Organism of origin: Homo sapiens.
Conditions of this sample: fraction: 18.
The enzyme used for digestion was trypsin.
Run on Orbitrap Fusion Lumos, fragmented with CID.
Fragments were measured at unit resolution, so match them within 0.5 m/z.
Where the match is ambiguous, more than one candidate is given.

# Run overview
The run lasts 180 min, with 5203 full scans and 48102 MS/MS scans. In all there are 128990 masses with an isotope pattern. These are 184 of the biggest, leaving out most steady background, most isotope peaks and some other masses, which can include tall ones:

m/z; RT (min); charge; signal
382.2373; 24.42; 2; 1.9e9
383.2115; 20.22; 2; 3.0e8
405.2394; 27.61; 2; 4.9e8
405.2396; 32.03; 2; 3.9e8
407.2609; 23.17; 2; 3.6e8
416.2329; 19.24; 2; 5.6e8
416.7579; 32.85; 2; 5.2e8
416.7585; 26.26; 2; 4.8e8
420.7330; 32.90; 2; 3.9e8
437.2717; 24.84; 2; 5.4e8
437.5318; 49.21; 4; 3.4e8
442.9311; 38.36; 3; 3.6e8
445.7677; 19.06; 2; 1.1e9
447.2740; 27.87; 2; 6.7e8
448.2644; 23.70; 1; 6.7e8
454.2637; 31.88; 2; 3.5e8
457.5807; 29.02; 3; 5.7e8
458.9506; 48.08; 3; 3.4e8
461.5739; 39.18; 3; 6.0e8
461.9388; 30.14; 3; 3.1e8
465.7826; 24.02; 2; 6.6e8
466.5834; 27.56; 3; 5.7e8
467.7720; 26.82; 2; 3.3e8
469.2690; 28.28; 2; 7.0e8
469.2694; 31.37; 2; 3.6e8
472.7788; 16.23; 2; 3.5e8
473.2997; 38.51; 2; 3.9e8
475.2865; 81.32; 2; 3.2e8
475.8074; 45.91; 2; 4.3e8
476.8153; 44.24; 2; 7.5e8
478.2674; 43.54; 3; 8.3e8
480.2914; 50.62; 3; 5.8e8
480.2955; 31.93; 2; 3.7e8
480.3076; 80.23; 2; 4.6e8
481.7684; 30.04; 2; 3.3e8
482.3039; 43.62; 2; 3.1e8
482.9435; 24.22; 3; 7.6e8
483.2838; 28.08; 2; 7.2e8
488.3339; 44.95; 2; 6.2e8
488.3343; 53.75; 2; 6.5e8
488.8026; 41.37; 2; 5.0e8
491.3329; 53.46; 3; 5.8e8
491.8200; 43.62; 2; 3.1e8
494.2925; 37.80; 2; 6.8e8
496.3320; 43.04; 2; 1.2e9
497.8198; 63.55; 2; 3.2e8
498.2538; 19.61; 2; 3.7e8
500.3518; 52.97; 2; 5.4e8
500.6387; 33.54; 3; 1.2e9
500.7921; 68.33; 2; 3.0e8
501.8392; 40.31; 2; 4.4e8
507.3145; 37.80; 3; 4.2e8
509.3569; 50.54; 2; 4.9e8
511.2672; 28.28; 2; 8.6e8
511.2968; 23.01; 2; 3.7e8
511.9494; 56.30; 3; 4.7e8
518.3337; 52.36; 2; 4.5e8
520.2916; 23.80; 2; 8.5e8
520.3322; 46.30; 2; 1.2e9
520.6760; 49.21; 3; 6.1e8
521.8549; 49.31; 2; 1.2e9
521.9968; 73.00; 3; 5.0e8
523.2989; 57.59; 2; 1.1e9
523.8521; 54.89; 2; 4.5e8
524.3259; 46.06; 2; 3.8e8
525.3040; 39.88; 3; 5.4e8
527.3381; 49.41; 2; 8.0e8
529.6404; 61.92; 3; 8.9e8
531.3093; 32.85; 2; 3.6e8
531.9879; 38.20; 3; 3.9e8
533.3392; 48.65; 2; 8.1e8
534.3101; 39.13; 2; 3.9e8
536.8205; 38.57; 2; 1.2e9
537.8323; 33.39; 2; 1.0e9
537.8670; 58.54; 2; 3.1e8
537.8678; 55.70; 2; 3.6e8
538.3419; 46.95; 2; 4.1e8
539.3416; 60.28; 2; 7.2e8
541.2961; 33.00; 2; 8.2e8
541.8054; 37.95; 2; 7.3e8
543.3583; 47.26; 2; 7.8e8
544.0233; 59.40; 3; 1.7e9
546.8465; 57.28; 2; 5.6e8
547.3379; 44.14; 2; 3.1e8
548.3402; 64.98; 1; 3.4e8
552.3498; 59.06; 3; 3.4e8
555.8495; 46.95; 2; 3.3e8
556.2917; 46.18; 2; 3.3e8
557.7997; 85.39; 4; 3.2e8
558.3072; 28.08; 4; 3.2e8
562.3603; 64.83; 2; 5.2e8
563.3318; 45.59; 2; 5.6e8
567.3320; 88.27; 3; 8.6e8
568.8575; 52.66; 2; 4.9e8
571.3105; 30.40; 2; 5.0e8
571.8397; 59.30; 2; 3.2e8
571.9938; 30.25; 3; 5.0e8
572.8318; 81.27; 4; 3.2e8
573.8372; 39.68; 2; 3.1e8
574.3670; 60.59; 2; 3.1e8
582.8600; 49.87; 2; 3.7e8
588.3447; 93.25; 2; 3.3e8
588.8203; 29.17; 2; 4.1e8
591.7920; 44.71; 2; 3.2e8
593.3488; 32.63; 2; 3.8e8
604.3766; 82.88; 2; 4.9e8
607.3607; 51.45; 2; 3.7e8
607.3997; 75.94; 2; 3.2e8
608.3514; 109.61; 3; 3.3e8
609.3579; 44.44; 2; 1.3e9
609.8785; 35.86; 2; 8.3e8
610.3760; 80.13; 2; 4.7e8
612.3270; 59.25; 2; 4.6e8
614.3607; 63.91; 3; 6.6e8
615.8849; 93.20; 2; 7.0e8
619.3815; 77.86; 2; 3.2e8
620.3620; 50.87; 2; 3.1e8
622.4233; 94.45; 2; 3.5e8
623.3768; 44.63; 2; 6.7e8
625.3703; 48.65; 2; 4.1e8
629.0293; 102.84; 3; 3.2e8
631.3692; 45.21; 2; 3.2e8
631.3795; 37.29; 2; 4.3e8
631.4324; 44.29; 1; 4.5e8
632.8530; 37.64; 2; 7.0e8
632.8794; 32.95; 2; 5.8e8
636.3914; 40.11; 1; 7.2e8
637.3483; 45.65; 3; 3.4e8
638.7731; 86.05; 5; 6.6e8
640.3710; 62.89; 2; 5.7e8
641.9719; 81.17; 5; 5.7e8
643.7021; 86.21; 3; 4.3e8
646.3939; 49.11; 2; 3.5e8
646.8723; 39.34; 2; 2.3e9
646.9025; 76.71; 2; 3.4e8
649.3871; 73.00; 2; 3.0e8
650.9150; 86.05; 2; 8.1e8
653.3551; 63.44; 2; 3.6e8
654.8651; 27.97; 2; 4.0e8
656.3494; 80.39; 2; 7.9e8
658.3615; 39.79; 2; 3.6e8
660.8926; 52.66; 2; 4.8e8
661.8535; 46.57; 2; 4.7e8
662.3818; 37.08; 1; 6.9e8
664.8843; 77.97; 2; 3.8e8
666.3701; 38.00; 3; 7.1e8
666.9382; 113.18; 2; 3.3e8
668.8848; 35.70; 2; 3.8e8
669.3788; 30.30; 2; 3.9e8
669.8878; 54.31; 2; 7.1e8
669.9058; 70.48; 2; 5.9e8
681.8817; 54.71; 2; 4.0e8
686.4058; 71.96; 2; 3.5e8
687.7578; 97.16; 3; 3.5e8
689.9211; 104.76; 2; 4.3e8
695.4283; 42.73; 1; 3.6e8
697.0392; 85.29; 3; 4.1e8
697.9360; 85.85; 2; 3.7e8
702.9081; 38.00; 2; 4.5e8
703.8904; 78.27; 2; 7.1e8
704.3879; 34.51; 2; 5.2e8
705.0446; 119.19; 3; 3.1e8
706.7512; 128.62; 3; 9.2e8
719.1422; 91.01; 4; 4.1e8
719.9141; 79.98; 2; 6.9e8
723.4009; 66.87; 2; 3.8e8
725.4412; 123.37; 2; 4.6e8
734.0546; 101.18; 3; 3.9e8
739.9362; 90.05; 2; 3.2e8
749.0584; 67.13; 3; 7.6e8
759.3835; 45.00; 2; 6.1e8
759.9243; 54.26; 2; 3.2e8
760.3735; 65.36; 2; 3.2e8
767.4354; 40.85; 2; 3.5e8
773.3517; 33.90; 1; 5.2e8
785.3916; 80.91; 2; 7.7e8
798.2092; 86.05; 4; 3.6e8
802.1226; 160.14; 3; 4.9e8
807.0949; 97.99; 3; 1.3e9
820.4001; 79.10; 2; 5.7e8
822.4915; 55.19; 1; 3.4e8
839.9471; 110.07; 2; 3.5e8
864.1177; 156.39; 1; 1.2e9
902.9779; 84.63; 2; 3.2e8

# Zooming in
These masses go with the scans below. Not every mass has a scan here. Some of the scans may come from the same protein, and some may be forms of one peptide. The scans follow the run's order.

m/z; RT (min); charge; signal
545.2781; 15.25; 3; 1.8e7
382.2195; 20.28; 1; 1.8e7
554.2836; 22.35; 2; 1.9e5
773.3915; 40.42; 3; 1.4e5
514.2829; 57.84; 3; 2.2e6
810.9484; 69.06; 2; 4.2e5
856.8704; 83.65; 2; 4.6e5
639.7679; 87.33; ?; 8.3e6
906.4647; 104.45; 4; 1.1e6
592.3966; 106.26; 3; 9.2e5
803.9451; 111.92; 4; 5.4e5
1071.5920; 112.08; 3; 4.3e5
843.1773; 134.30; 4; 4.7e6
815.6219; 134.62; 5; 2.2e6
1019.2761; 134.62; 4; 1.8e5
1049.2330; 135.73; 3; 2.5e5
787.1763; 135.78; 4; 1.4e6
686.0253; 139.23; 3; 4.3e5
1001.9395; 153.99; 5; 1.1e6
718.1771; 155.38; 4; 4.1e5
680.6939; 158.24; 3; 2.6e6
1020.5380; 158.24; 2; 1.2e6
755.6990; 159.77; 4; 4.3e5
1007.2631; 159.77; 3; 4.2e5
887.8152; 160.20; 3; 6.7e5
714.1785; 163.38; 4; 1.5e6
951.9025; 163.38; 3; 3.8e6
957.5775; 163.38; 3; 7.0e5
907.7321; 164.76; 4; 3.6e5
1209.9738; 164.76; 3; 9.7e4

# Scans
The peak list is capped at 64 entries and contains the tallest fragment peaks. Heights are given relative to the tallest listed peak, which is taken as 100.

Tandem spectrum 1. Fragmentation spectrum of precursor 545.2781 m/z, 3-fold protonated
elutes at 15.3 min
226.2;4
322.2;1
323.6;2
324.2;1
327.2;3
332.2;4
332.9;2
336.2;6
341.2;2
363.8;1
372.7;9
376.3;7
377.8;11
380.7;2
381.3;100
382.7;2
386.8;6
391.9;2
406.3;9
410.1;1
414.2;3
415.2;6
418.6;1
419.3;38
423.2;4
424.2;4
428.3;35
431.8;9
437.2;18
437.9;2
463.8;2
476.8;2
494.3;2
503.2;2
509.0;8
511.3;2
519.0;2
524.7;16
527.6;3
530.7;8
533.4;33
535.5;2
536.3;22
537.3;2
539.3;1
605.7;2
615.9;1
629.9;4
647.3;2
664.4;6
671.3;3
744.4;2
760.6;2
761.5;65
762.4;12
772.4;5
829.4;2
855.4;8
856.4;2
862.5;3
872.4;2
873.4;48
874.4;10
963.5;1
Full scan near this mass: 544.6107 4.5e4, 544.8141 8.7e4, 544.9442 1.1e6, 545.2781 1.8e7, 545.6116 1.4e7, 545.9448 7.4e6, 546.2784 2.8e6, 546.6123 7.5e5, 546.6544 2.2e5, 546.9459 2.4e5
First choice: (tmt)-GHSC(cam)TTPQC(cam)K(tmt) (prob. 99%)
From: Cell division cycle protein 27 homolog (CDC27, P30260)
Peak identities: y_3^2+ = 332.9, b_4^2+ = 336.2, y_1 = 376.3, b_5-18^2+ = 377.8, y_4^2+ = 381.3, b_5^2+ = 386.8, b_2-18 = 406.3, b_6-18^2+ = 428.3, y_5^2+ = 431.8, b_6^2+ = 437.2, b_7-18^2+ = 476.8, b_3 = 511.3, y_2 = 536.3, y_2 iso1 = 537.3, b_9^2+ = 629.9, y_3 = 664.4, b_4 = 671.3, y_4 = 761.5, y_4 iso1 = 762.4, b_5 = 772.4, b_6-18 = 855.4, b_6-18 iso1 = 856.4, y_5 = 862.5, b_6 = 873.4, b_6 iso1 = 874.4, y_6 = 963.5

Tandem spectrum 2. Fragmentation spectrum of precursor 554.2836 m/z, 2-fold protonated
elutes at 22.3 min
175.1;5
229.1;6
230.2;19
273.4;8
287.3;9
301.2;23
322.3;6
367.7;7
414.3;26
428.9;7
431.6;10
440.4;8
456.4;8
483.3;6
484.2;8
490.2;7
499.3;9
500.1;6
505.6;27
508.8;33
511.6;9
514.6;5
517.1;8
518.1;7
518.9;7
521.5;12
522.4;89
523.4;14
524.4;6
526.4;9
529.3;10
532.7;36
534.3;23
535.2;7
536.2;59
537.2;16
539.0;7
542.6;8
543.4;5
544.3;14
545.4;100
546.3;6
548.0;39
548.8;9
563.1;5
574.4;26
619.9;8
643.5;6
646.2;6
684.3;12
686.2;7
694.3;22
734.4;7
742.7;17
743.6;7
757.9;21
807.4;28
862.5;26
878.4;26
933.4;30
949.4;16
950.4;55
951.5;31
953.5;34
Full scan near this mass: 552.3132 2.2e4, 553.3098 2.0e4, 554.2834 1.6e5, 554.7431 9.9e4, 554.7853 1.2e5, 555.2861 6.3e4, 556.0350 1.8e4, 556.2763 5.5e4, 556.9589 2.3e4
First choice: (tmt)-ALC(cam)C(cam)QAR (prob. 99%)
From: E3 ubiquitin-protein ligase ZNRF3 (ZNRF3, Q9ULT6)
Peak identities: y_1 = 175.1, y_2-17 = 229.1, b_1 = 301.2, b_2 = 414.3, y_4 = 534.3, y_4 iso1 = 535.2, precursor-18^2+ = 545.4, b_3 = 574.4, y_5 = 694.3, b_4 = 734.4, y_6 = 807.4, b_5 = 862.5, b_6 = 933.4

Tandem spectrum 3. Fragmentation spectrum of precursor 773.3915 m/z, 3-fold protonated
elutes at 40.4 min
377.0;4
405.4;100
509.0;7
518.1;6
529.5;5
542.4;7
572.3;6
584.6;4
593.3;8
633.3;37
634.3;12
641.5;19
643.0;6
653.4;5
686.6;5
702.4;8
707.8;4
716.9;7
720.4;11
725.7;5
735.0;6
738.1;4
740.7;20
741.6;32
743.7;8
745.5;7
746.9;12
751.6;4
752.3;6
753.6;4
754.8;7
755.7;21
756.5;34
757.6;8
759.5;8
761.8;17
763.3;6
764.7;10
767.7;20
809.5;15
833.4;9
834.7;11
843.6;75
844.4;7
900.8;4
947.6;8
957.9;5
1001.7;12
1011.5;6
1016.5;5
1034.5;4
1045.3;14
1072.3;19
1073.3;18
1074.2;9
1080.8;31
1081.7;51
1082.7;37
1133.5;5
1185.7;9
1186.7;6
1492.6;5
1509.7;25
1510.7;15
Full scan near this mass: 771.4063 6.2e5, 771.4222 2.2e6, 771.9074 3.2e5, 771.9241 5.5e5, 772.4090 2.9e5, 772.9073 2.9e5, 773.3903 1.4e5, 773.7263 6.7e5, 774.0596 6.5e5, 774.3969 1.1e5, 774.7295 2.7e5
First choice: (tmt)-SSNDSLNSVSSSDGYGK(tmt)R (prob. 99%)
From: Adenomatous polyposis coli protein (APC, P25054)
Peak identities: y_4^2+ = 377.0, y_5^2+ = 405.4, y_3-17 = 572.3, y_9^2+ = 593.3, b_4 = 633.3, b_4 iso1 = 634.3, y_10^2+ = 643.0, y_11^2+ = 686.6, b_5-18 = 702.4, b_5 = 720.4, y_12^2+ = 743.7, y_4 = 752.3, b_13^2+ = 755.7, precursor-18^3+ = 767.7, y_5 = 809.5, b_6 = 833.4, y_14-18^2+ = 834.7, y_14^2+ = 843.6, b_7 = 947.6, y_16^2+ = 957.9, y_17^2+ = 1001.7, y_7 = 1011.5, b_8-18 = 1016.5, b_8 = 1034.5, b_17^2+ = 1072.3, b_9 = 1133.5, y_9 = 1185.7, y_9 iso1 = 1186.7, b_13 = 1509.7, b_13 iso1 = 1510.7

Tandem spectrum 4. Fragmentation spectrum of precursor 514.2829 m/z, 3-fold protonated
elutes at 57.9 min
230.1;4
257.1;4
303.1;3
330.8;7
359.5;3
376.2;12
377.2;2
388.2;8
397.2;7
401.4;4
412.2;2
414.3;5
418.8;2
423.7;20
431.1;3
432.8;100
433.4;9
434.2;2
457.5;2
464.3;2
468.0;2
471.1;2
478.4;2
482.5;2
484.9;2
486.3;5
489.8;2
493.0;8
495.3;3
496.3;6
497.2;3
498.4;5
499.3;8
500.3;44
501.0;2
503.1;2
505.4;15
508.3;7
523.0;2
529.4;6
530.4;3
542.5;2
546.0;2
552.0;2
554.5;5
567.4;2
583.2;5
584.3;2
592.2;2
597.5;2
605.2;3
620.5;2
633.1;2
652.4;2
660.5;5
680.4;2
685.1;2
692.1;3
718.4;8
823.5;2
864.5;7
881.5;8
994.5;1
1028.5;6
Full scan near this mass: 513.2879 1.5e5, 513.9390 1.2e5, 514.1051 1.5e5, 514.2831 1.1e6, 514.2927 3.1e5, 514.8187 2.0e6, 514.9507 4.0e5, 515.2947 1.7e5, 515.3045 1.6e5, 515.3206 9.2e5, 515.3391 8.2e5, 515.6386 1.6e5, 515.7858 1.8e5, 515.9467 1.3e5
First choice: (tmt)-C(cam)NTLYFHK(tmt) (prob. 98%)
From: Actin filament-associated protein 1-like 1 (AFAP1L1, Q8TED9)
Peak identities: y_1 = 376.2, y_1 iso1 = 377.2, y_4^2+ = 412.2, b_2-18 = 486.3, y_2-18 = 495.3, y_2-17 = 496.3, b_3 = 605.2, y_3 = 660.5, b_4 = 718.4, y_4 = 823.5, b_5 = 881.5, b_6 = 1028.5

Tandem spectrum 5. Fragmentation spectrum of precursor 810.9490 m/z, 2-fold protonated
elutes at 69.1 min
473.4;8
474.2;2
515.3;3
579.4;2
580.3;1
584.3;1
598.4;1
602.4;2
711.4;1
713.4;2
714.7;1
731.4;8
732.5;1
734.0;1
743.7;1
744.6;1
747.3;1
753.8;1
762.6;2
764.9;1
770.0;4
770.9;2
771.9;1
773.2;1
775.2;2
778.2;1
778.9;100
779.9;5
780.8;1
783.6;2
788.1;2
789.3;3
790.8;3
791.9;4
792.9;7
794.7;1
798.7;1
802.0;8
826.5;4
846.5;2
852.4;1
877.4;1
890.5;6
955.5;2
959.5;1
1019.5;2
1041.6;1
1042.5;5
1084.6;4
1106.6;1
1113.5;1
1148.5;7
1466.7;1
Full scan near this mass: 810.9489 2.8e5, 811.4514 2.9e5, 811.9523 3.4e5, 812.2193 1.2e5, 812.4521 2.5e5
First choice: (tmt)-TLAM(ox)LDEEPK(tmt) (prob. 99%)
From: Replication factor C subunit 1 (RFC1, P35251)
Peak identities: y_2 = 473.4, b_3 = 515.3, y_3 = 602.4, y_4 = 731.4, y_4 iso1 = 732.5, precursor-18^2+ = 802.0, b_6 = 890.5, b_8 = 1148.5

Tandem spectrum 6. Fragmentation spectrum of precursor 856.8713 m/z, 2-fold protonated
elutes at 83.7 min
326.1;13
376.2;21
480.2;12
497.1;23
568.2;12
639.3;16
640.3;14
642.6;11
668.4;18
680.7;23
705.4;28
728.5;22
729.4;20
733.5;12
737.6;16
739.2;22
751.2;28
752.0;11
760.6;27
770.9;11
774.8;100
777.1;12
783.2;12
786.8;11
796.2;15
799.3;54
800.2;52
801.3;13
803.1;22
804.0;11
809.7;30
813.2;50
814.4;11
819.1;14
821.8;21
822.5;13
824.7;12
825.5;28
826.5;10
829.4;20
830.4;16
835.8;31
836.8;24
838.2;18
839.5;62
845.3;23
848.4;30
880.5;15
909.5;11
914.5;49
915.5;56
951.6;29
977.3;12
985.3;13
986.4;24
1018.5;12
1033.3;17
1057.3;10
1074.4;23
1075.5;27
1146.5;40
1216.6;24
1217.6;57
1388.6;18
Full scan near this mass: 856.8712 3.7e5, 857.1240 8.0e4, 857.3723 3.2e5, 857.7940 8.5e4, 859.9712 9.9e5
First choice: (tmt)-NSPEAWC(cam)AAGNC(cam)F (prob. 99%)
From: Cell division cycle protein 27 homolog (CDC27, P30260)
Peak identities: y_2 = 326.1, y_4 = 497.1, y_5 = 568.2, b_4-18 or y_6 = 639.3, b_5 = 728.5, y_7 = 799.3, b_6 = 914.5, y_8 = 985.3, b_7 = 1074.4, b_9 = 1216.6

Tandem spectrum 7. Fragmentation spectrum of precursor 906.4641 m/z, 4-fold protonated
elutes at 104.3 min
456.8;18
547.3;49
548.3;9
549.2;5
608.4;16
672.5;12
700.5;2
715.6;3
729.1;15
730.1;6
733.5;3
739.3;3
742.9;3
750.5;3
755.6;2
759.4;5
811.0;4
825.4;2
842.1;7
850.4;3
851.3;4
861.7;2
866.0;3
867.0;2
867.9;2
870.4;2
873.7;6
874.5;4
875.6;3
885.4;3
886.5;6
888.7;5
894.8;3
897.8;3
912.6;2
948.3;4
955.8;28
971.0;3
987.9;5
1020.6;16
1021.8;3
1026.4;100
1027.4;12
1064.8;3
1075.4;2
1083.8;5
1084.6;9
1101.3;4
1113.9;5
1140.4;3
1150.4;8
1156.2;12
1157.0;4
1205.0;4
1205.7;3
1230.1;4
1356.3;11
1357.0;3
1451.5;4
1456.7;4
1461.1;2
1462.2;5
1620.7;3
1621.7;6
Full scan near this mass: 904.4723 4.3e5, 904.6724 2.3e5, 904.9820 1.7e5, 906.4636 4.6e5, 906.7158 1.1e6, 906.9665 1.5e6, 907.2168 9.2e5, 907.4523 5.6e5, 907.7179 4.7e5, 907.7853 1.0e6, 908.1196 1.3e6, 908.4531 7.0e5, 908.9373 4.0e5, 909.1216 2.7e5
First choice: (tmt)-K(tmt)LPDGMDQLPEK(tmt)WYC(cam)SNNPDPQFR (prob. 99%)
From: MORC family CW-type zinc finger protein 3 (MORC3, Q14149)
Peak identities: b_4^2+ = 456.8, y_4 = 547.3, y_4 iso1 = 548.3, b_7^2+ = 608.4, b_8^2+ or a_2 = 672.5, b_2 = 700.5, b_9^2+ = 729.1, y_6 = 759.4, y_7 = 873.7, b_4-18 = 894.8, b_4 = 912.6, b_18^3+ = 955.8, y_13^2+ = 971.0, b_12^2+ or b_20-18^3+ = 1020.6, b_20^3+ = 1026.4, b_13^2+ = 1113.9, y_20^2+ = 1356.3, y_22^2+ = 1462.2

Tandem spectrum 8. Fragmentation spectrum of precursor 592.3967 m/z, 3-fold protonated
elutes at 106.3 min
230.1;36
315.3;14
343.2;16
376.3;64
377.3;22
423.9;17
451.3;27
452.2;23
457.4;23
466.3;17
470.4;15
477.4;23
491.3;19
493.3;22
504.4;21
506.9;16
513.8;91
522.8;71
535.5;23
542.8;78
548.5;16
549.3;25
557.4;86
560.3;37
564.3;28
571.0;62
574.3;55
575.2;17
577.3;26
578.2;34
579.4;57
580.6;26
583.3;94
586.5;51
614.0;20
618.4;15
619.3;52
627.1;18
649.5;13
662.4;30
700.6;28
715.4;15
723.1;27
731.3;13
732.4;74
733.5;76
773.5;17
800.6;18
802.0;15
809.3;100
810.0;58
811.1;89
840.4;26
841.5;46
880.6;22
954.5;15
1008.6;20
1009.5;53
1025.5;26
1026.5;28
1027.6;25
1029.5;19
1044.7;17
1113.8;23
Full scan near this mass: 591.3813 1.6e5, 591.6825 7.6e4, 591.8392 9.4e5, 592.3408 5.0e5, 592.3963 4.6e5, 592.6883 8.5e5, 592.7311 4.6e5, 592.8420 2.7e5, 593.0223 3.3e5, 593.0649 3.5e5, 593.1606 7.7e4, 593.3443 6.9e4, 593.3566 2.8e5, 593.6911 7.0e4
First choice: (tmt)-TFALPGIIK(tmt)K(tmt) (prob. 99%)
From: F-BAR domain only protein 2 (FCHO2, Q0JRZ9)
Peak identities: y_1 = 376.3, y_1 iso1 = 377.3, y_3^2+ = 423.9, b_3 = 549.3, y_6^2+ = 557.4, precursor-18^3+ = 586.5, y_7^2+ = 614.0, y_8^2+ = 649.5, b_4 = 662.4, b_9^2+ = 700.6, y_2-18 = 715.4, y_9^2+ = 723.1, y_2 = 733.5, y_6 = 1113.8

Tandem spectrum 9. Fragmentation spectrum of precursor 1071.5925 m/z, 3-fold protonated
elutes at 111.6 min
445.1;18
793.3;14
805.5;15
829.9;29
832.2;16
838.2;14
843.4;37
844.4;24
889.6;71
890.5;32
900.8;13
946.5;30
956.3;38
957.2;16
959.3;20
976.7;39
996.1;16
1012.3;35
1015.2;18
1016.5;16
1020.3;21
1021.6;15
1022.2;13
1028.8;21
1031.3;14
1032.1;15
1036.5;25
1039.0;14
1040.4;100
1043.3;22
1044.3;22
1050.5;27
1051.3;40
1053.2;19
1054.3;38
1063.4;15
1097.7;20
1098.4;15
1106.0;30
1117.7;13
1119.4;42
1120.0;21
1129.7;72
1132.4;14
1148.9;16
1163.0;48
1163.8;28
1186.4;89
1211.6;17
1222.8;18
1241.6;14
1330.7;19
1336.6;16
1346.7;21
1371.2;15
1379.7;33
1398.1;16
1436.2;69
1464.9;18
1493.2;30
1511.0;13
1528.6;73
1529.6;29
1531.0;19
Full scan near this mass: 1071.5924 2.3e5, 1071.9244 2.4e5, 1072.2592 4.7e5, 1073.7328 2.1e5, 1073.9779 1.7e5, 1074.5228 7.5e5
First choice: (tmt)-LSGINEIPRPFSPPVTSNTSPPPAAPLAR (prob. 90%)
From: F-BAR domain only protein 2 (FCHO2, Q0JRZ9)
Peak identities: b_6 = 843.4, b_6 iso1 = 844.4, y_9 = 889.6, y_9 iso1 = 890.5, b_16-18^2+ = 959.3, y_10 = 976.7, b_19^2+ = 1119.4, b_20^2+ = 1163.0, y_14 = 1379.7, y_28^2+ = 1436.2, b_28-18^2+ = 1511.0

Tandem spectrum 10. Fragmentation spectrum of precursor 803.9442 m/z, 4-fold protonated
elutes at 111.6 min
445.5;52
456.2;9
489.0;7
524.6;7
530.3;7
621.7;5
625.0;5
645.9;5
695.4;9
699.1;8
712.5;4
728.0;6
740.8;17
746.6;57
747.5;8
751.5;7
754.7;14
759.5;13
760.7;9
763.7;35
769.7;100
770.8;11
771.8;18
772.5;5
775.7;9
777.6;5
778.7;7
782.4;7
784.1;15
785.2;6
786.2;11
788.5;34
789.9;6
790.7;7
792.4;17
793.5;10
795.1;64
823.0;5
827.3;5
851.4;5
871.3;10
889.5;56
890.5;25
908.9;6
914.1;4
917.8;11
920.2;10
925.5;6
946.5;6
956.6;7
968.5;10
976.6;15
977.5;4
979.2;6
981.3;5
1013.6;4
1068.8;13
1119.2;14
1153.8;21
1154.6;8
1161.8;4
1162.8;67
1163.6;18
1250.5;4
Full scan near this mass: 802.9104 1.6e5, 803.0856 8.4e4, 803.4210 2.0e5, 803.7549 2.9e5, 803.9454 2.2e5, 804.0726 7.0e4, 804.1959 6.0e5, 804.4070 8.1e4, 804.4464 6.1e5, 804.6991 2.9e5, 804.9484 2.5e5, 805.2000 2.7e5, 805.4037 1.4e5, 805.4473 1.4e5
The same neutral mass as scan 9, in a different charge state and at about the same time. Shared peaks include scan 9's b_19^2+, b_20^2+, y_9 and y_10.
First choice: (tmt)-LSGINEIPRPFSPPVTSNTSPPPAAPLAR (prob. 90%)
From: F-BAR domain only protein 2 (FCHO2, Q0JRZ9)
Peak identities: y_9^2+ = 445.5, y_4 = 456.2, y_10^2+ = 489.0, y_7 = 695.4, y_16^2+ = 788.5, y_8 = 792.4, y_8 iso1 = 793.5, y_9 = 889.5, y_9 iso1 = 890.5, b_15^2+ = 917.8, b_7 = 956.6, b_16^2+ = 968.5, y_10 = 976.6, y_10 iso1 = 977.5, b_18^2+ = 1068.8, b_19^2+ = 1119.2, b_20-18^2+ = 1153.8, b_20^2+ = 1162.8

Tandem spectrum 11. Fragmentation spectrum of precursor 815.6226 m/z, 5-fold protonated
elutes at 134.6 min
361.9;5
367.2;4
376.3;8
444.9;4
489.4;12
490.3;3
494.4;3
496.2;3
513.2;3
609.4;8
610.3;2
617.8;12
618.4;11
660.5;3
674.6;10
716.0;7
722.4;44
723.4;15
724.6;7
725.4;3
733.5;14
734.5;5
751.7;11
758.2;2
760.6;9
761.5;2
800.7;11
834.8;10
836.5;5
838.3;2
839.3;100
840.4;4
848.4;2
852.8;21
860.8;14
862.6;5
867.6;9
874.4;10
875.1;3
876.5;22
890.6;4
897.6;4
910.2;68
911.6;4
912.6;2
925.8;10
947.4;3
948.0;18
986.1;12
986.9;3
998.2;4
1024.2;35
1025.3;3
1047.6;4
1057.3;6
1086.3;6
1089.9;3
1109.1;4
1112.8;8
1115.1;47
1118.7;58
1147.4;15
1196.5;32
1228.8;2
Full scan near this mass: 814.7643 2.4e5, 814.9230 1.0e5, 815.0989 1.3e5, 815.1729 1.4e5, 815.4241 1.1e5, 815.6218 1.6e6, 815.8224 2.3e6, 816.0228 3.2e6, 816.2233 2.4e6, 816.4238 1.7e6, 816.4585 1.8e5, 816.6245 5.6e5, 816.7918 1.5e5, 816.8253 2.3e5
First choice: (tmt)-HELLPSVNDITAVGPAHFYATNDHYFSDPFLK(tmt) (prob. 99%)
From: Serum paraoxonase/arylesterase 2 (PON2, Q15165)
Peak identities: b_4^2+ = 361.9, b_1 = 367.2, y_1 = 376.3, y_2 = 489.4, y_2 iso1 = 490.3, b_2 = 496.2, b_3 = 609.4, b_3 iso1 = 610.3, b_9^2+ = 617.8, b_10^2+ = 674.6, b_4 = 722.4, b_4 iso1 = 723.4, y_4 = 733.5, y_4 iso1 = 734.5, b_12^2+ = 760.6, y_18^3+ = 800.7, y_5 = 848.4, y_20^3+ = 852.8, y_21^3+ = 876.5, y_22^3+ = 910.2, y_24^3+ = 986.1, y_25^3+ = 1024.2, y_28^3+ = 1118.7

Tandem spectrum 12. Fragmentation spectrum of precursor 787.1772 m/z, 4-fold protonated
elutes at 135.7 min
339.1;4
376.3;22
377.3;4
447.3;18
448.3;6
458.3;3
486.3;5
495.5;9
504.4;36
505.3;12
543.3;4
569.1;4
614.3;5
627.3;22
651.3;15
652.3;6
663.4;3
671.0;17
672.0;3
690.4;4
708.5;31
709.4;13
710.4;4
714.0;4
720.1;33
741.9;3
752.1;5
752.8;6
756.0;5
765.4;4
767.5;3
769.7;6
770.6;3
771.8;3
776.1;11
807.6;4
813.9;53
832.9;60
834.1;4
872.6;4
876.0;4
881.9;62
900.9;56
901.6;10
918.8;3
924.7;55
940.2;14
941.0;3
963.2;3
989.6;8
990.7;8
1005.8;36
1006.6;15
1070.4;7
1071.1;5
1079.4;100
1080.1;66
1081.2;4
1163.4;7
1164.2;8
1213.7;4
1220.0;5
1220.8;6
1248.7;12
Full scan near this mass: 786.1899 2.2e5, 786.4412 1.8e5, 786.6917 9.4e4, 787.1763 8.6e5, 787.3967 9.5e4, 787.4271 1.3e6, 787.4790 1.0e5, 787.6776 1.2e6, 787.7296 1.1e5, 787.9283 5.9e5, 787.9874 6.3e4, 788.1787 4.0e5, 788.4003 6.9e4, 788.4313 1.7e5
First choice: (tmt)-AVGEIVQDYDSDK(tmt)MFPALGFGAK(tmt) (prob. 90%)
From: Copine-8 (CPNE8, Q86YQ8)
Peak identities: y_1 = 376.3, y_1 iso1 = 377.3, y_2 = 447.3, y_2 iso1 = 448.3, y_3-18 = 486.3, y_8^2+ = 495.5, y_3 = 504.4, y_3 iso1 = 505.3, y_4 = 651.3, y_4 iso1 = 652.3, y_5-18 = 690.4, y_5 = 708.5, y_5 iso1 = 709.4, b_13^2+ = 940.2, y_8 = 989.6, b_14^2+ = 1005.8, b_15^2+ = 1079.4

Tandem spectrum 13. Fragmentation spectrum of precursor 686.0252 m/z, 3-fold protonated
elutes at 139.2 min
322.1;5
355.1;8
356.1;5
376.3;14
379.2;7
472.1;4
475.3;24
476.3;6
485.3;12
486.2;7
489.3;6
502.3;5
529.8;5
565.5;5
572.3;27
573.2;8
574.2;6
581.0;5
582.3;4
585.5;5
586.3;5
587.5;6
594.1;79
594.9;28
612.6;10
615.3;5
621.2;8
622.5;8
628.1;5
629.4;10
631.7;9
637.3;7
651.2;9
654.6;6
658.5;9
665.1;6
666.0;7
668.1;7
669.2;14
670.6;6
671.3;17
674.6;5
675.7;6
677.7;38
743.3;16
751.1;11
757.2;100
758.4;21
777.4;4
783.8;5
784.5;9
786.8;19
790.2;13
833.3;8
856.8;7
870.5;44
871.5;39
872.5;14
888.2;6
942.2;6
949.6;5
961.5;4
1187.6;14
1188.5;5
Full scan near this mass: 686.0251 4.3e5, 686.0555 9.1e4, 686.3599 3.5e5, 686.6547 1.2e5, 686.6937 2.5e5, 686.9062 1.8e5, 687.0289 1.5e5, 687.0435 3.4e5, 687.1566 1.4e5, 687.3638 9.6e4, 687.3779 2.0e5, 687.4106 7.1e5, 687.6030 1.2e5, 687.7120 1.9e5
First choice: (tmt)-DVLAEIPEQFLSYM(ox)R (prob. 99%)
From: Copine-8 (CPNE8, Q86YQ8)
Peak identities: y_2 = 322.1, b_7-18^2+ = 475.3, y_3 = 485.3, y_4 = 572.3, y_4 iso1 = 573.2, y_9^2+ = 594.1, b_10-18^2+ = 677.7, b_11^2+ = 743.3, b_5 = 757.2, b_5 iso1 = 758.4, b_12^2+ = 786.8, b_6 = 870.5

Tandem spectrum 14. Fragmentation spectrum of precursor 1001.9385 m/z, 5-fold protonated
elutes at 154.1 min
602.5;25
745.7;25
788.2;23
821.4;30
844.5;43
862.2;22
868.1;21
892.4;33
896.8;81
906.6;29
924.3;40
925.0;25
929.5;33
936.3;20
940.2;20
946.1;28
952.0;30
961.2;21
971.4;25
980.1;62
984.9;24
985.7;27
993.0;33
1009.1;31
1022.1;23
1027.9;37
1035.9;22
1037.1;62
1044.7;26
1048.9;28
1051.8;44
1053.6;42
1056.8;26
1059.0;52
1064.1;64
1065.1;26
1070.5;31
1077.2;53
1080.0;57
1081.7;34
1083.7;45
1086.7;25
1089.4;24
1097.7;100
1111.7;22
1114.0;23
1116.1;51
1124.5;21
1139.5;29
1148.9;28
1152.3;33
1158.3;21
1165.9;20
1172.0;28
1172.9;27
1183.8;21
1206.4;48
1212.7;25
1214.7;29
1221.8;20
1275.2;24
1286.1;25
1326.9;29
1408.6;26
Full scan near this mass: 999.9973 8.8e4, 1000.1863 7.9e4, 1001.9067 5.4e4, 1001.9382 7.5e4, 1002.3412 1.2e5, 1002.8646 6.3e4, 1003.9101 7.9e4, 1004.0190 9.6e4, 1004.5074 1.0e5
First choice: (tmt)-FTSEVPIRLDYHGK(tmt)HVSM(ox)DQGTLAGILIGLAQLNC(triox)SELK(tmt) (prob. 20%) / (tmt)-NQELRSLISQYQHK(tmt)QVHGNINLLSM(ox)C(cam)LNGVIDAAVNGGIAR (prob. 15%)
The evidence is split between these peptides.
From: Autophagy-related protein 2 homolog B (ATG2B, Q96BY7), if the peptide is right
Peak identities for the leading candidate: b_12^2+ = 844.5, b_19^3+ or y_14^2+ = 896.8, b_14^2+ = 1051.8, b_24^3+ = 1053.6, y_7 = 1083.7, b_20^2+ = 1408.6

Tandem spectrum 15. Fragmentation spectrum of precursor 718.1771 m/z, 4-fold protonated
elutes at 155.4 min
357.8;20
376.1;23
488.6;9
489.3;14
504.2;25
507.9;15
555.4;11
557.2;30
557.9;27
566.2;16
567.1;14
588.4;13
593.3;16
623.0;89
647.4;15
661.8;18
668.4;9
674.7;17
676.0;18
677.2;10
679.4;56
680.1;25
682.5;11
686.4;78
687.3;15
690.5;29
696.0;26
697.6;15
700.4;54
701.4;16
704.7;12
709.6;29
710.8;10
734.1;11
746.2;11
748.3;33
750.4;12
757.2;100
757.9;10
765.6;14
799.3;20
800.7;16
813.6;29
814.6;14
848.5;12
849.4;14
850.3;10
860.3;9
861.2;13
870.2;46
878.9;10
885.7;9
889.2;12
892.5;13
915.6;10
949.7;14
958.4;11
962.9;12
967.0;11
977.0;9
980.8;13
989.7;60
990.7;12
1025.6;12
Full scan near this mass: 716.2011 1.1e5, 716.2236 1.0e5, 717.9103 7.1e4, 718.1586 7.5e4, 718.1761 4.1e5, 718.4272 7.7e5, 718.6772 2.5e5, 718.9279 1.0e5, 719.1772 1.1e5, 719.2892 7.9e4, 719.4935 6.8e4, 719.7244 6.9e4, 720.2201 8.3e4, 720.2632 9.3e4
First choice: (tmt)-YSLPASPSVILPIQVM(ox)LTPLQK(tmt) (prob. 90%)
From: RAD50-interacting protein 1 (RINT1, Q6NUQ1)
Peak identities: y_1 = 376.1, y_2 = 504.2, b_3 = 593.3, b_10^2+ = 623.0, b_11^2+ = 679.4, b_4 = 690.5, y_11^2+ = 757.2, y_12^2+ = 813.6, b_6 or b_14^2+ = 848.5, y_13^2+ = 870.2

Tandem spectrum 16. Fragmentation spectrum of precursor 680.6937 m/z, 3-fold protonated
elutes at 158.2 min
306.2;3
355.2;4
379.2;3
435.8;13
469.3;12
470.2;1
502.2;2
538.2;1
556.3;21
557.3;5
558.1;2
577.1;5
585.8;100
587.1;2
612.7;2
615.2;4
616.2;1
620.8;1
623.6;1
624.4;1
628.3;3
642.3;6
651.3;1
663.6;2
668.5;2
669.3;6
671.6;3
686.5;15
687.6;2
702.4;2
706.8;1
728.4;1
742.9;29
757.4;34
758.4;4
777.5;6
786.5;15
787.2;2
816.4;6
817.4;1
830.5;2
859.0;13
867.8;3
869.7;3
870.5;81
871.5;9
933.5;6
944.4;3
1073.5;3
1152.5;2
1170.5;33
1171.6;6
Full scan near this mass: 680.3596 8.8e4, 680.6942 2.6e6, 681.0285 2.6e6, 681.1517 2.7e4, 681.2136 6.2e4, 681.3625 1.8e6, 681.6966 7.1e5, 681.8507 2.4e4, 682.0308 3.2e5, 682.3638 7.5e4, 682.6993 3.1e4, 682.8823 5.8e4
Compared with scan 13, this peptide measures about 15.99 Da lighter. The peaks in common include scan 13's b_5, b_6 and b_12^2+. Moved by the same mass, divided by the ion's charge: that scan's y_2 to 306.2, y_3 to 469.3, y_4 to 556.3, y_9^2+ to 585.8.
First choice: (tmt)-DVLAEIPEQFLSYMR (prob. 99%)
From: Copine-8 (CPNE8, Q86YQ8)
Peak identities: y_2 = 306.2, b_6^2+ = 435.8, y_3 = 469.3, y_3 iso1 = 470.2, y_4 = 556.3, b_3 = 557.3, y_9^2+ = 585.8, b_9^2+ = 612.7, b_4 = 628.3, y_10^2+ = 642.3, y_5 = 669.3, b_10^2+ = 686.5, b_5 = 757.4, b_5 iso1 = 758.4, b_12-18^2+ = 777.5, b_12^2+ = 786.5, y_6 = 816.4, y_6 iso1 = 817.4, b_13-18^2+ = 859.0, b_6 = 870.5, b_6 iso1 = 871.5, b_14^2+ = 933.5, y_7 = 944.4, y_8 = 1073.5, y_9 = 1170.5, y_9 iso1 = 1171.6

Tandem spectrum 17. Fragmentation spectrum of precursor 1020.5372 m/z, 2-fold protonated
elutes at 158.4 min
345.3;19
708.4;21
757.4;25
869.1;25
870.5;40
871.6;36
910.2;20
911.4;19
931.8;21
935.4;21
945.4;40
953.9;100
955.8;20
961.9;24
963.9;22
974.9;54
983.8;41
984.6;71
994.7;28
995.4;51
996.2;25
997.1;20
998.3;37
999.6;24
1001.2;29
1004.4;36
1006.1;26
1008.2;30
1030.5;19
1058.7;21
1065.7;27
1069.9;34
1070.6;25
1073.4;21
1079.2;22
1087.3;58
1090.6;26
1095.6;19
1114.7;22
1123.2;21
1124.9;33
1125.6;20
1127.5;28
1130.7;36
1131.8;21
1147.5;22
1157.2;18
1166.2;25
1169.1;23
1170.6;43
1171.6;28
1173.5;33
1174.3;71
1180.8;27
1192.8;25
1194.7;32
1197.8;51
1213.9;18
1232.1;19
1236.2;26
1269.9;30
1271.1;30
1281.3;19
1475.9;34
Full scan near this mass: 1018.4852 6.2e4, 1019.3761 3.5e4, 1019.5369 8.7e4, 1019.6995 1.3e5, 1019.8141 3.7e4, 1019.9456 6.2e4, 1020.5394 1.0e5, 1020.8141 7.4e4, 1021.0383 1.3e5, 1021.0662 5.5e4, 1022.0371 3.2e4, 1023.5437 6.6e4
The same neutral mass as scan 16, at another charge and at about the same time. The peaks in common include that scan's b_5, b_6, y_8 and y_9.
First choice: (tmt)-DVLAEIPEQFLSYMR (prob. 90%)
From: Copine-8 (CPNE8, Q86YQ8)
Peak identities: b_1 = 345.3, b_5 = 757.4, b_6 = 870.5, y_8 = 1073.4, y_9 = 1170.6, y_9 iso1 = 1171.6

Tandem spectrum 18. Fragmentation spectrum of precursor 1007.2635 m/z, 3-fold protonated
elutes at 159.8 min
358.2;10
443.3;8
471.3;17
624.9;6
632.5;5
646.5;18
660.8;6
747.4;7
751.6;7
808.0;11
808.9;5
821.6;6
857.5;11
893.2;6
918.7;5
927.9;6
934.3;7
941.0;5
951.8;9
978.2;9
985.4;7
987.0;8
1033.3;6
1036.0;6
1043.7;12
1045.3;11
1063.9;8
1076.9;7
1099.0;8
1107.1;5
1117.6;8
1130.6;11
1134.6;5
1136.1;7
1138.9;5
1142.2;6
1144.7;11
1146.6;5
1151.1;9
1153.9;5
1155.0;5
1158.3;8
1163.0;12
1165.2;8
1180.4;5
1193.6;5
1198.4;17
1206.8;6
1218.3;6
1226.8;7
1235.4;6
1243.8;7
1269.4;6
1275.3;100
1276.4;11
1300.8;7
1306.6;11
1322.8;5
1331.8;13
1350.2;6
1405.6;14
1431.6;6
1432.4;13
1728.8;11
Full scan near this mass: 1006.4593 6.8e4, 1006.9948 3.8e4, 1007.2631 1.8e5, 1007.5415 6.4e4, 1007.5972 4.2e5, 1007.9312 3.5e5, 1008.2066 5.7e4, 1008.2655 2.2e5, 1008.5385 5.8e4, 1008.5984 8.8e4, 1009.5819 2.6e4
First choice: (tmt)-QIPPAVVK(tmt)PLIVATEATSNVLGGMR (prob. 99%)
From: Autophagy-related protein 2 homolog B (ATG2B, Q96BY7)
Peak identities: b_1 = 358.2, a_2 = 443.3, b_2 = 471.3, b_8^2+ = 646.5, b_11^2+ or y_16-17^2+ = 808.0, b_12^2+ = 857.5, b_13^2+ = 893.2, y_9 = 934.3, y_18^2+ or b_16^2+ = 1043.7, y_11 = 1134.6, y_22^2+ = 1226.8, y_23^2+ = 1275.3, b_21^2+ = 1300.8, y_13 = 1306.6, y_24-18^2+ = 1322.8, y_24^2+ = 1331.8, y_14 = 1405.6, y_17 = 1728.8

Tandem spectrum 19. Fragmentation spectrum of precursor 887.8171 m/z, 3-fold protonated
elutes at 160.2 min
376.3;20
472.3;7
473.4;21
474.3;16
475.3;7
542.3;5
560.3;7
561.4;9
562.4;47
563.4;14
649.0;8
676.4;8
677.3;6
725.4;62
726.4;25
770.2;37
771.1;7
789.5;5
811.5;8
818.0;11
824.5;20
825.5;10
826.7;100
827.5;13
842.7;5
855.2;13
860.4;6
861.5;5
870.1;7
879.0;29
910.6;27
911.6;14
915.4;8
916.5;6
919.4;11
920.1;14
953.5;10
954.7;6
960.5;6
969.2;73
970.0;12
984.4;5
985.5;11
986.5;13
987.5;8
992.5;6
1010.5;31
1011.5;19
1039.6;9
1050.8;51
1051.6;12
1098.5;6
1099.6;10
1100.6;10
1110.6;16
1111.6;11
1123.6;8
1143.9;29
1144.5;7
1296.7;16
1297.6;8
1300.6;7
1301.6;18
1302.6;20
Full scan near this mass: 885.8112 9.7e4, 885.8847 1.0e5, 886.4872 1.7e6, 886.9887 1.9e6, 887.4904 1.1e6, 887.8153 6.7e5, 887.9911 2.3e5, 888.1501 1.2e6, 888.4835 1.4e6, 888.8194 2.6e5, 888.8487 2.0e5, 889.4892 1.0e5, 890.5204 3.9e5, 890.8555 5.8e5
First choice: (tmt)-LEPELVEAWNQLGEVYWK(tmt) (prob. 99%)
From: Tetratricopeptide repeat protein 5 (TTC5, Q8N0Z6)
Peak identities: y_1 = 376.3, b_2 = 472.3, y_2 = 562.4, y_2 iso1 = 563.4, b_9^2+ = 649.0, y_3 = 725.4, y_3 iso1 = 726.4, b_11^2+ = 770.2, b_5 = 811.5, y_4 = 824.5, y_4 iso1 = 825.5, b_12^2+ = 826.7, b_13^2+ = 855.2, b_6 or b_14-18^2+ = 910.6, b_14^2+ = 919.4, y_5 = 953.5, y_5 iso1 = 954.7, b_15^2+ = 969.2, y_6-18 = 992.5, y_6 = 1010.5, y_6 iso1 = 1011.5, b_7 = 1039.6, b_16^2+ = 1050.8, b_8 = 1110.6, b_8 iso1 = 1111.6, y_7 = 1123.6, b_17^2+ = 1143.9, b_9 = 1296.7, b_9 iso1 = 1297.6

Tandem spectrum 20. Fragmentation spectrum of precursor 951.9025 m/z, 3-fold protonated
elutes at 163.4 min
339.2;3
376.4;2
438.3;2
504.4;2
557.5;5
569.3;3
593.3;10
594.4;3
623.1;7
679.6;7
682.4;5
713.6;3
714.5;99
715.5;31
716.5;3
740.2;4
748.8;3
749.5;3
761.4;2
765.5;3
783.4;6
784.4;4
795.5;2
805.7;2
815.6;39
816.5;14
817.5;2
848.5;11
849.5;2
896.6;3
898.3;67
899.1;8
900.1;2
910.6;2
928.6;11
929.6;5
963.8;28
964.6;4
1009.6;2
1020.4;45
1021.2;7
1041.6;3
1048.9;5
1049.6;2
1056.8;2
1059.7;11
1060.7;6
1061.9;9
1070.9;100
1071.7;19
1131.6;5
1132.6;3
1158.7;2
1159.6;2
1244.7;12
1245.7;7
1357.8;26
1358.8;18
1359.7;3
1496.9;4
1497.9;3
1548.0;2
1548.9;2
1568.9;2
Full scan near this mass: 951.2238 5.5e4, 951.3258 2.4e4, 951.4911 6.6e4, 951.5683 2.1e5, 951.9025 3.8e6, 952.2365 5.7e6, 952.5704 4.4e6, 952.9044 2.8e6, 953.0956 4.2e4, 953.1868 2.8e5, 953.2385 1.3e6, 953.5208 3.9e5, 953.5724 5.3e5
Relative to scan 15, this peptide measures about 15.99 Da lighter. Shared peaks include that scan's b_3, b_11^2+, y_1 and y_2.
First choice: (tmt)-YSLPASPSVILPIQVMLTPLQK(tmt) (prob. 99%)
From: RAD50-interacting protein 1 (RINT1, Q6NUQ1)
Peak identities: y_1 = 376.4, y_2 = 504.4, b_3 = 593.3, b_3 iso1 = 594.4, b_11^2+ = 679.6, y_4 = 714.5, y_4 iso1 = 715.5, b_5 = 761.4, y_5 = 815.6, y_5 iso1 = 816.5, b_6 = 848.5, b_6 iso1 = 849.5, b_15^2+ = 898.3, y_6-18 = 910.6, y_6 = 928.6, y_6 iso1 = 929.6, b_16^2+ = 963.8, b_17^2+ = 1020.4, y_7-18 = 1041.6, y_7 = 1059.7, y_7 iso1 = 1060.7, b_18-18^2+ = 1061.9, b_18^2+ = 1070.9, b_9 = 1131.6, b_9 iso1 = 1132.6, y_8 = 1158.7, y_8 iso1 = 1159.6, b_10 = 1244.7, b_10 iso1 = 1245.7, b_11 = 1357.8, b_11 iso1 = 1358.8, y_11 = 1496.9, y_11 iso1 = 1497.9

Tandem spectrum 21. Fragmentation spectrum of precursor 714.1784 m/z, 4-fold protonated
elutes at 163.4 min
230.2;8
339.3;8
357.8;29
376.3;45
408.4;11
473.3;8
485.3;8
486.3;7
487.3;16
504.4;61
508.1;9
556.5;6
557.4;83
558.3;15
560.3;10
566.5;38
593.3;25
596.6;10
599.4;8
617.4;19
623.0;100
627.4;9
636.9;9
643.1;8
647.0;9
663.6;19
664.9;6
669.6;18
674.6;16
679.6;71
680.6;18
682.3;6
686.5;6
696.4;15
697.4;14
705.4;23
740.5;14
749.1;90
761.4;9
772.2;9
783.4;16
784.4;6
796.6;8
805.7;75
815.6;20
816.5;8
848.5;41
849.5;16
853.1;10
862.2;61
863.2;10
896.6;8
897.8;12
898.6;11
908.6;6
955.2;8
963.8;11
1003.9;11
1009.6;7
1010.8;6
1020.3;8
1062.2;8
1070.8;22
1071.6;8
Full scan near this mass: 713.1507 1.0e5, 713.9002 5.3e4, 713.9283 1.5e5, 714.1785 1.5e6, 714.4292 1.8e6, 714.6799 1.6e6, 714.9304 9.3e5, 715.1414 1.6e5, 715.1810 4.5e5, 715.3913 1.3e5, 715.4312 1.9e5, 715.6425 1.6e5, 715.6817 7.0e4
Same neutral mass as scan 20, at another charge and at about the same time. Recurring here: that scan's b_5, b_11^2+, b_16^2+, b_17^2+, b_18^2+, y_1, y_2 and y_5.
First choice: (tmt)-YSLPASPSVILPIQVMLTPLQK(tmt) (prob. 99%)
From: RAD50-interacting protein 1 (RINT1, Q6NUQ1)
Peak identities: y_4^2+ = 357.8, y_1 = 376.3, y_5^2+ = 408.4, b_7^2+ = 473.3, y_2-17 = 487.3, y_2 = 504.4, b_9^2+ = 566.5, b_3 = 593.3, y_3-18 = 599.4, y_3 = 617.4, b_10^2+ = 623.0, b_11^2+ = 679.6, y_11^2+ = 749.1, b_5 = 761.4, y_12-18^2+ = 796.6, y_12^2+ = 805.7, y_5 = 815.6, y_5 iso1 = 816.5, b_6 or b_14^2+ = 848.5, y_13-18^2+ = 853.1, y_13^2+ = 862.2, b_16^2+ = 963.8, y_16^2+ = 1003.9, b_17^2+ = 1020.3, b_18^2+ = 1070.8

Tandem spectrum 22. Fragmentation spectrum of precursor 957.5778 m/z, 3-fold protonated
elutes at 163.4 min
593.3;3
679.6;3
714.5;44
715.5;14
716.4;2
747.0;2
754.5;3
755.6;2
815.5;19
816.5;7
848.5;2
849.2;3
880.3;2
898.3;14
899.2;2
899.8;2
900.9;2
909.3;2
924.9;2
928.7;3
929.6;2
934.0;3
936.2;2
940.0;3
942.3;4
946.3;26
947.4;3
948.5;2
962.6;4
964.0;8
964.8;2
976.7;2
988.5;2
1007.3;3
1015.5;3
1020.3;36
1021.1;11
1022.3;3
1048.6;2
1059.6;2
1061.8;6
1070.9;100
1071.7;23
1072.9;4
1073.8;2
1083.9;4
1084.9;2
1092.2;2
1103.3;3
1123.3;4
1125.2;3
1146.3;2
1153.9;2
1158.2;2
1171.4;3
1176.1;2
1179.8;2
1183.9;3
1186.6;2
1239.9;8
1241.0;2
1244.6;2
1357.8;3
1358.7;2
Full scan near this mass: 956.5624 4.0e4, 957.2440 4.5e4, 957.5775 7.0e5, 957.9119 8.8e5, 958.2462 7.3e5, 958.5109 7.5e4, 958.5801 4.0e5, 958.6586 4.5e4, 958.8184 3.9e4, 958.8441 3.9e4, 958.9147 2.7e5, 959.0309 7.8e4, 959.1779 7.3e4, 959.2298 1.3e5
First choice: (tmt)-YSLPASPSVILPIQVM(ox)LTPLQK(tmt) picked at isotope +1 (prob. 30%)
From: RAD50-interacting protein 1 (RINT1, Q6NUQ1), if the peptide is right
Peak identities: b_3 = 593.3, b_11^2+ = 679.6, y_4 = 714.5, y_4 iso1 = 715.5, y_5 = 815.5, y_5 iso1 = 816.5, b_15^2+ = 898.3, y_6 = 928.7, y_6 iso1 = 929.6, b_20^2+ = 1183.9, b_10 = 1244.6, b_11 = 1357.8, b_11 iso1 = 1358.7

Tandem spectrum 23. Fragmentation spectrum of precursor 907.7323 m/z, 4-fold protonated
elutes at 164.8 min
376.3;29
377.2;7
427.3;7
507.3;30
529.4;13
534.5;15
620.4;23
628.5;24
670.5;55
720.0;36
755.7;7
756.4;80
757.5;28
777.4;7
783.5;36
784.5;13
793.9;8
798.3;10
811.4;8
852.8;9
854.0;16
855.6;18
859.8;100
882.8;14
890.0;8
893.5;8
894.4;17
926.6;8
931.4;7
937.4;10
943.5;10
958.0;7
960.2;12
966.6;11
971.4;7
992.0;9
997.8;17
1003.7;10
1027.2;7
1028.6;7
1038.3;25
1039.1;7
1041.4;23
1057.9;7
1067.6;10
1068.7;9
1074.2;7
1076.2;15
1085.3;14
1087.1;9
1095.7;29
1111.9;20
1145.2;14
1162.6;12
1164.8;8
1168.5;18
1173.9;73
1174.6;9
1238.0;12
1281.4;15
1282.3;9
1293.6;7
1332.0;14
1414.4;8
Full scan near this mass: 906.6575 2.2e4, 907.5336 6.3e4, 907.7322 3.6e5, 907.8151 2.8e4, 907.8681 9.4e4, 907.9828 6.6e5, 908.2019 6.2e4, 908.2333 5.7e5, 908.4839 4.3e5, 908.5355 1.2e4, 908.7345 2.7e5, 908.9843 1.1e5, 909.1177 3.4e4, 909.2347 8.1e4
First choice: (tmt)-DALVQPLTSQGVDGVQDVVALMDTYYLMK(tmt) (prob. 99%)
From: Replication factor C subunit 1 (RFC1, P35251)
Peak identities: y_1 = 376.3, y_1 iso1 = 377.2, b_6^2+ = 427.3, y_2 = 507.3, b_3 = 529.4, b_8^2+ = 534.5, y_3 = 620.4, b_4 = 628.5, b_11^2+ = 670.5, b_12^2+ = 720.0, b_5 = 756.4, b_5 iso1 = 757.5, b_13^2+ = 777.4, y_4 = 783.5, y_4 iso1 = 784.5, b_15^2+ = 855.6, y_14^2+ = 960.2, b_7 = 966.6, y_16^2+ = 1038.3, b_8 = 1067.6, b_8 iso1 = 1068.7, b_19^2+ = 1076.2, y_17^2+ = 1095.7, b_20^2+ = 1111.9, y_18^2+ = 1145.2, y_7 = 1162.6, y_19-18^2+ = 1164.8, b_21^2+ = 1168.5, y_19^2+ = 1173.9, y_20^2+ = 1238.0, y_21^2+ = 1281.4, y_8 = 1293.6, y_22^2+ = 1332.0, b_25-18^2+ = 1414.4

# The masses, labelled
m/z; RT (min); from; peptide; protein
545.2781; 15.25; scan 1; (tmt)-GHSC(cam)TTPQC(cam)K(tmt); CDC27
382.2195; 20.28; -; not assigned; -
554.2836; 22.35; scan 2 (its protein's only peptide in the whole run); (tmt)-ALC(cam)C(cam)QAR; ZNRF3 (rests on one peptide)
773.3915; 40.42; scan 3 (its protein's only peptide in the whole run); (tmt)-SSNDSLNSVSSSDGYGK(tmt)R; APC (rests on one peptide)
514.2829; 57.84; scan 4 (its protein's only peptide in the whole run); (tmt)-C(cam)NTLYFHK(tmt); AFAP1L1 (rests on one peptide)
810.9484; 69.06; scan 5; (tmt)-TLAM(ox)LDEEPK(tmt); RFC1
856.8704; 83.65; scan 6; (tmt)-NSPEAWC(cam)AAGNC(cam)F; CDC27
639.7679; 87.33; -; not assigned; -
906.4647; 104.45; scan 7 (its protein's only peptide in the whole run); (tmt)-K(tmt)LPDGMDQLPEK(tmt)WYC(cam)SNNPDPQFR; MORC3 (rests on one peptide)
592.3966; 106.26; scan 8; (tmt)-TFALPGIIK(tmt)K(tmt); FCHO2
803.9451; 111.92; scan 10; (tmt)-LSGINEIPRPFSPPVTSNTSPPPAAPLAR; FCHO2
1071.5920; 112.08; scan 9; (tmt)-LSGINEIPRPFSPPVTSNTSPPPAAPLAR; FCHO2
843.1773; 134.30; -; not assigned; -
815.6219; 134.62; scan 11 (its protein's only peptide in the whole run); (tmt)-HELLPSVNDITAVGPAHFYATNDHYFSDPFLK(tmt); PON2 (rests on one peptide)
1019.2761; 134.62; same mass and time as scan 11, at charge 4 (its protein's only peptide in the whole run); (tmt)-HELLPSVNDITAVGPAHFYATNDHYFSDPFLK(tmt); PON2 (rests on one peptide)
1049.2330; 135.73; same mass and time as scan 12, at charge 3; (tmt)-AVGEIVQDYDSDK(tmt)MFPALGFGAK(tmt); CPNE8
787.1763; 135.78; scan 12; (tmt)-AVGEIVQDYDSDK(tmt)MFPALGFGAK(tmt); CPNE8
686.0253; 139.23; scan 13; (tmt)-DVLAEIPEQFLSYM(ox)R; CPNE8
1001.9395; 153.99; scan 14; (tmt)-FTSEVPIRLDYHGK(tmt)HVSM(ox)DQGTLAGILIGLAQLNC(triox)SELK(tmt) (only a guess); ATG2B, if the peptide is right
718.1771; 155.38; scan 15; (tmt)-YSLPASPSVILPIQVM(ox)LTPLQK(tmt); RINT1
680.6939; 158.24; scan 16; (tmt)-DVLAEIPEQFLSYMR; CPNE8
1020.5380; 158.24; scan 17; (tmt)-DVLAEIPEQFLSYMR; CPNE8
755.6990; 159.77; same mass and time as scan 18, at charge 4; (tmt)-QIPPAVVK(tmt)PLIVATEATSNVLGGMR; ATG2B
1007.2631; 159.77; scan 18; (tmt)-QIPPAVVK(tmt)PLIVATEATSNVLGGMR; ATG2B
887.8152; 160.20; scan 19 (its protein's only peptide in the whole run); (tmt)-LEPELVEAWNQLGEVYWK(tmt); TTC5 (rests on one peptide)
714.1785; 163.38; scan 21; (tmt)-YSLPASPSVILPIQVMLTPLQK(tmt); RINT1
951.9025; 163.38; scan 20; (tmt)-YSLPASPSVILPIQVMLTPLQK(tmt); RINT1
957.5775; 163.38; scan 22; (tmt)-YSLPASPSVILPIQVM(ox)LTPLQK(tmt) picked at isotope +1 (only a guess); RINT1, if the peptide is right
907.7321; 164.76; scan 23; (tmt)-DALVQPLTSQGVDGVQDVVALMDTYYLMK(tmt); RFC1
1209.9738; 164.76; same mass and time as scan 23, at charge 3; (tmt)-DALVQPLTSQGVDGVQDVVALMDTYYLMK(tmt); RFC1

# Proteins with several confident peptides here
- Scans 1 and 6: 2 peptides of Cell division cycle protein 27 homolog (CDC27, P30260). These scans cover residues 63-72 and 565-577 of its 824 residues.
- Scans 5 and 23: 2 peptides of Replication factor C subunit 1 (RFC1, P35251). These scans cover residues 228-237 and 1004-1032 of its 1148 residues.
- Scans 8, 9 and 10: 2 peptides of F-BAR domain only protein 2 (FCHO2, Q0JRZ9). These scans cover residues 289-298 and 477-505 of its 810 residues.
- Scans 12, 13, 16 and 17: 2 peptides of Copine-8 (CPNE8, Q86YQ8). These scans cover residues 346-368 and 526-540 of its 564 residues.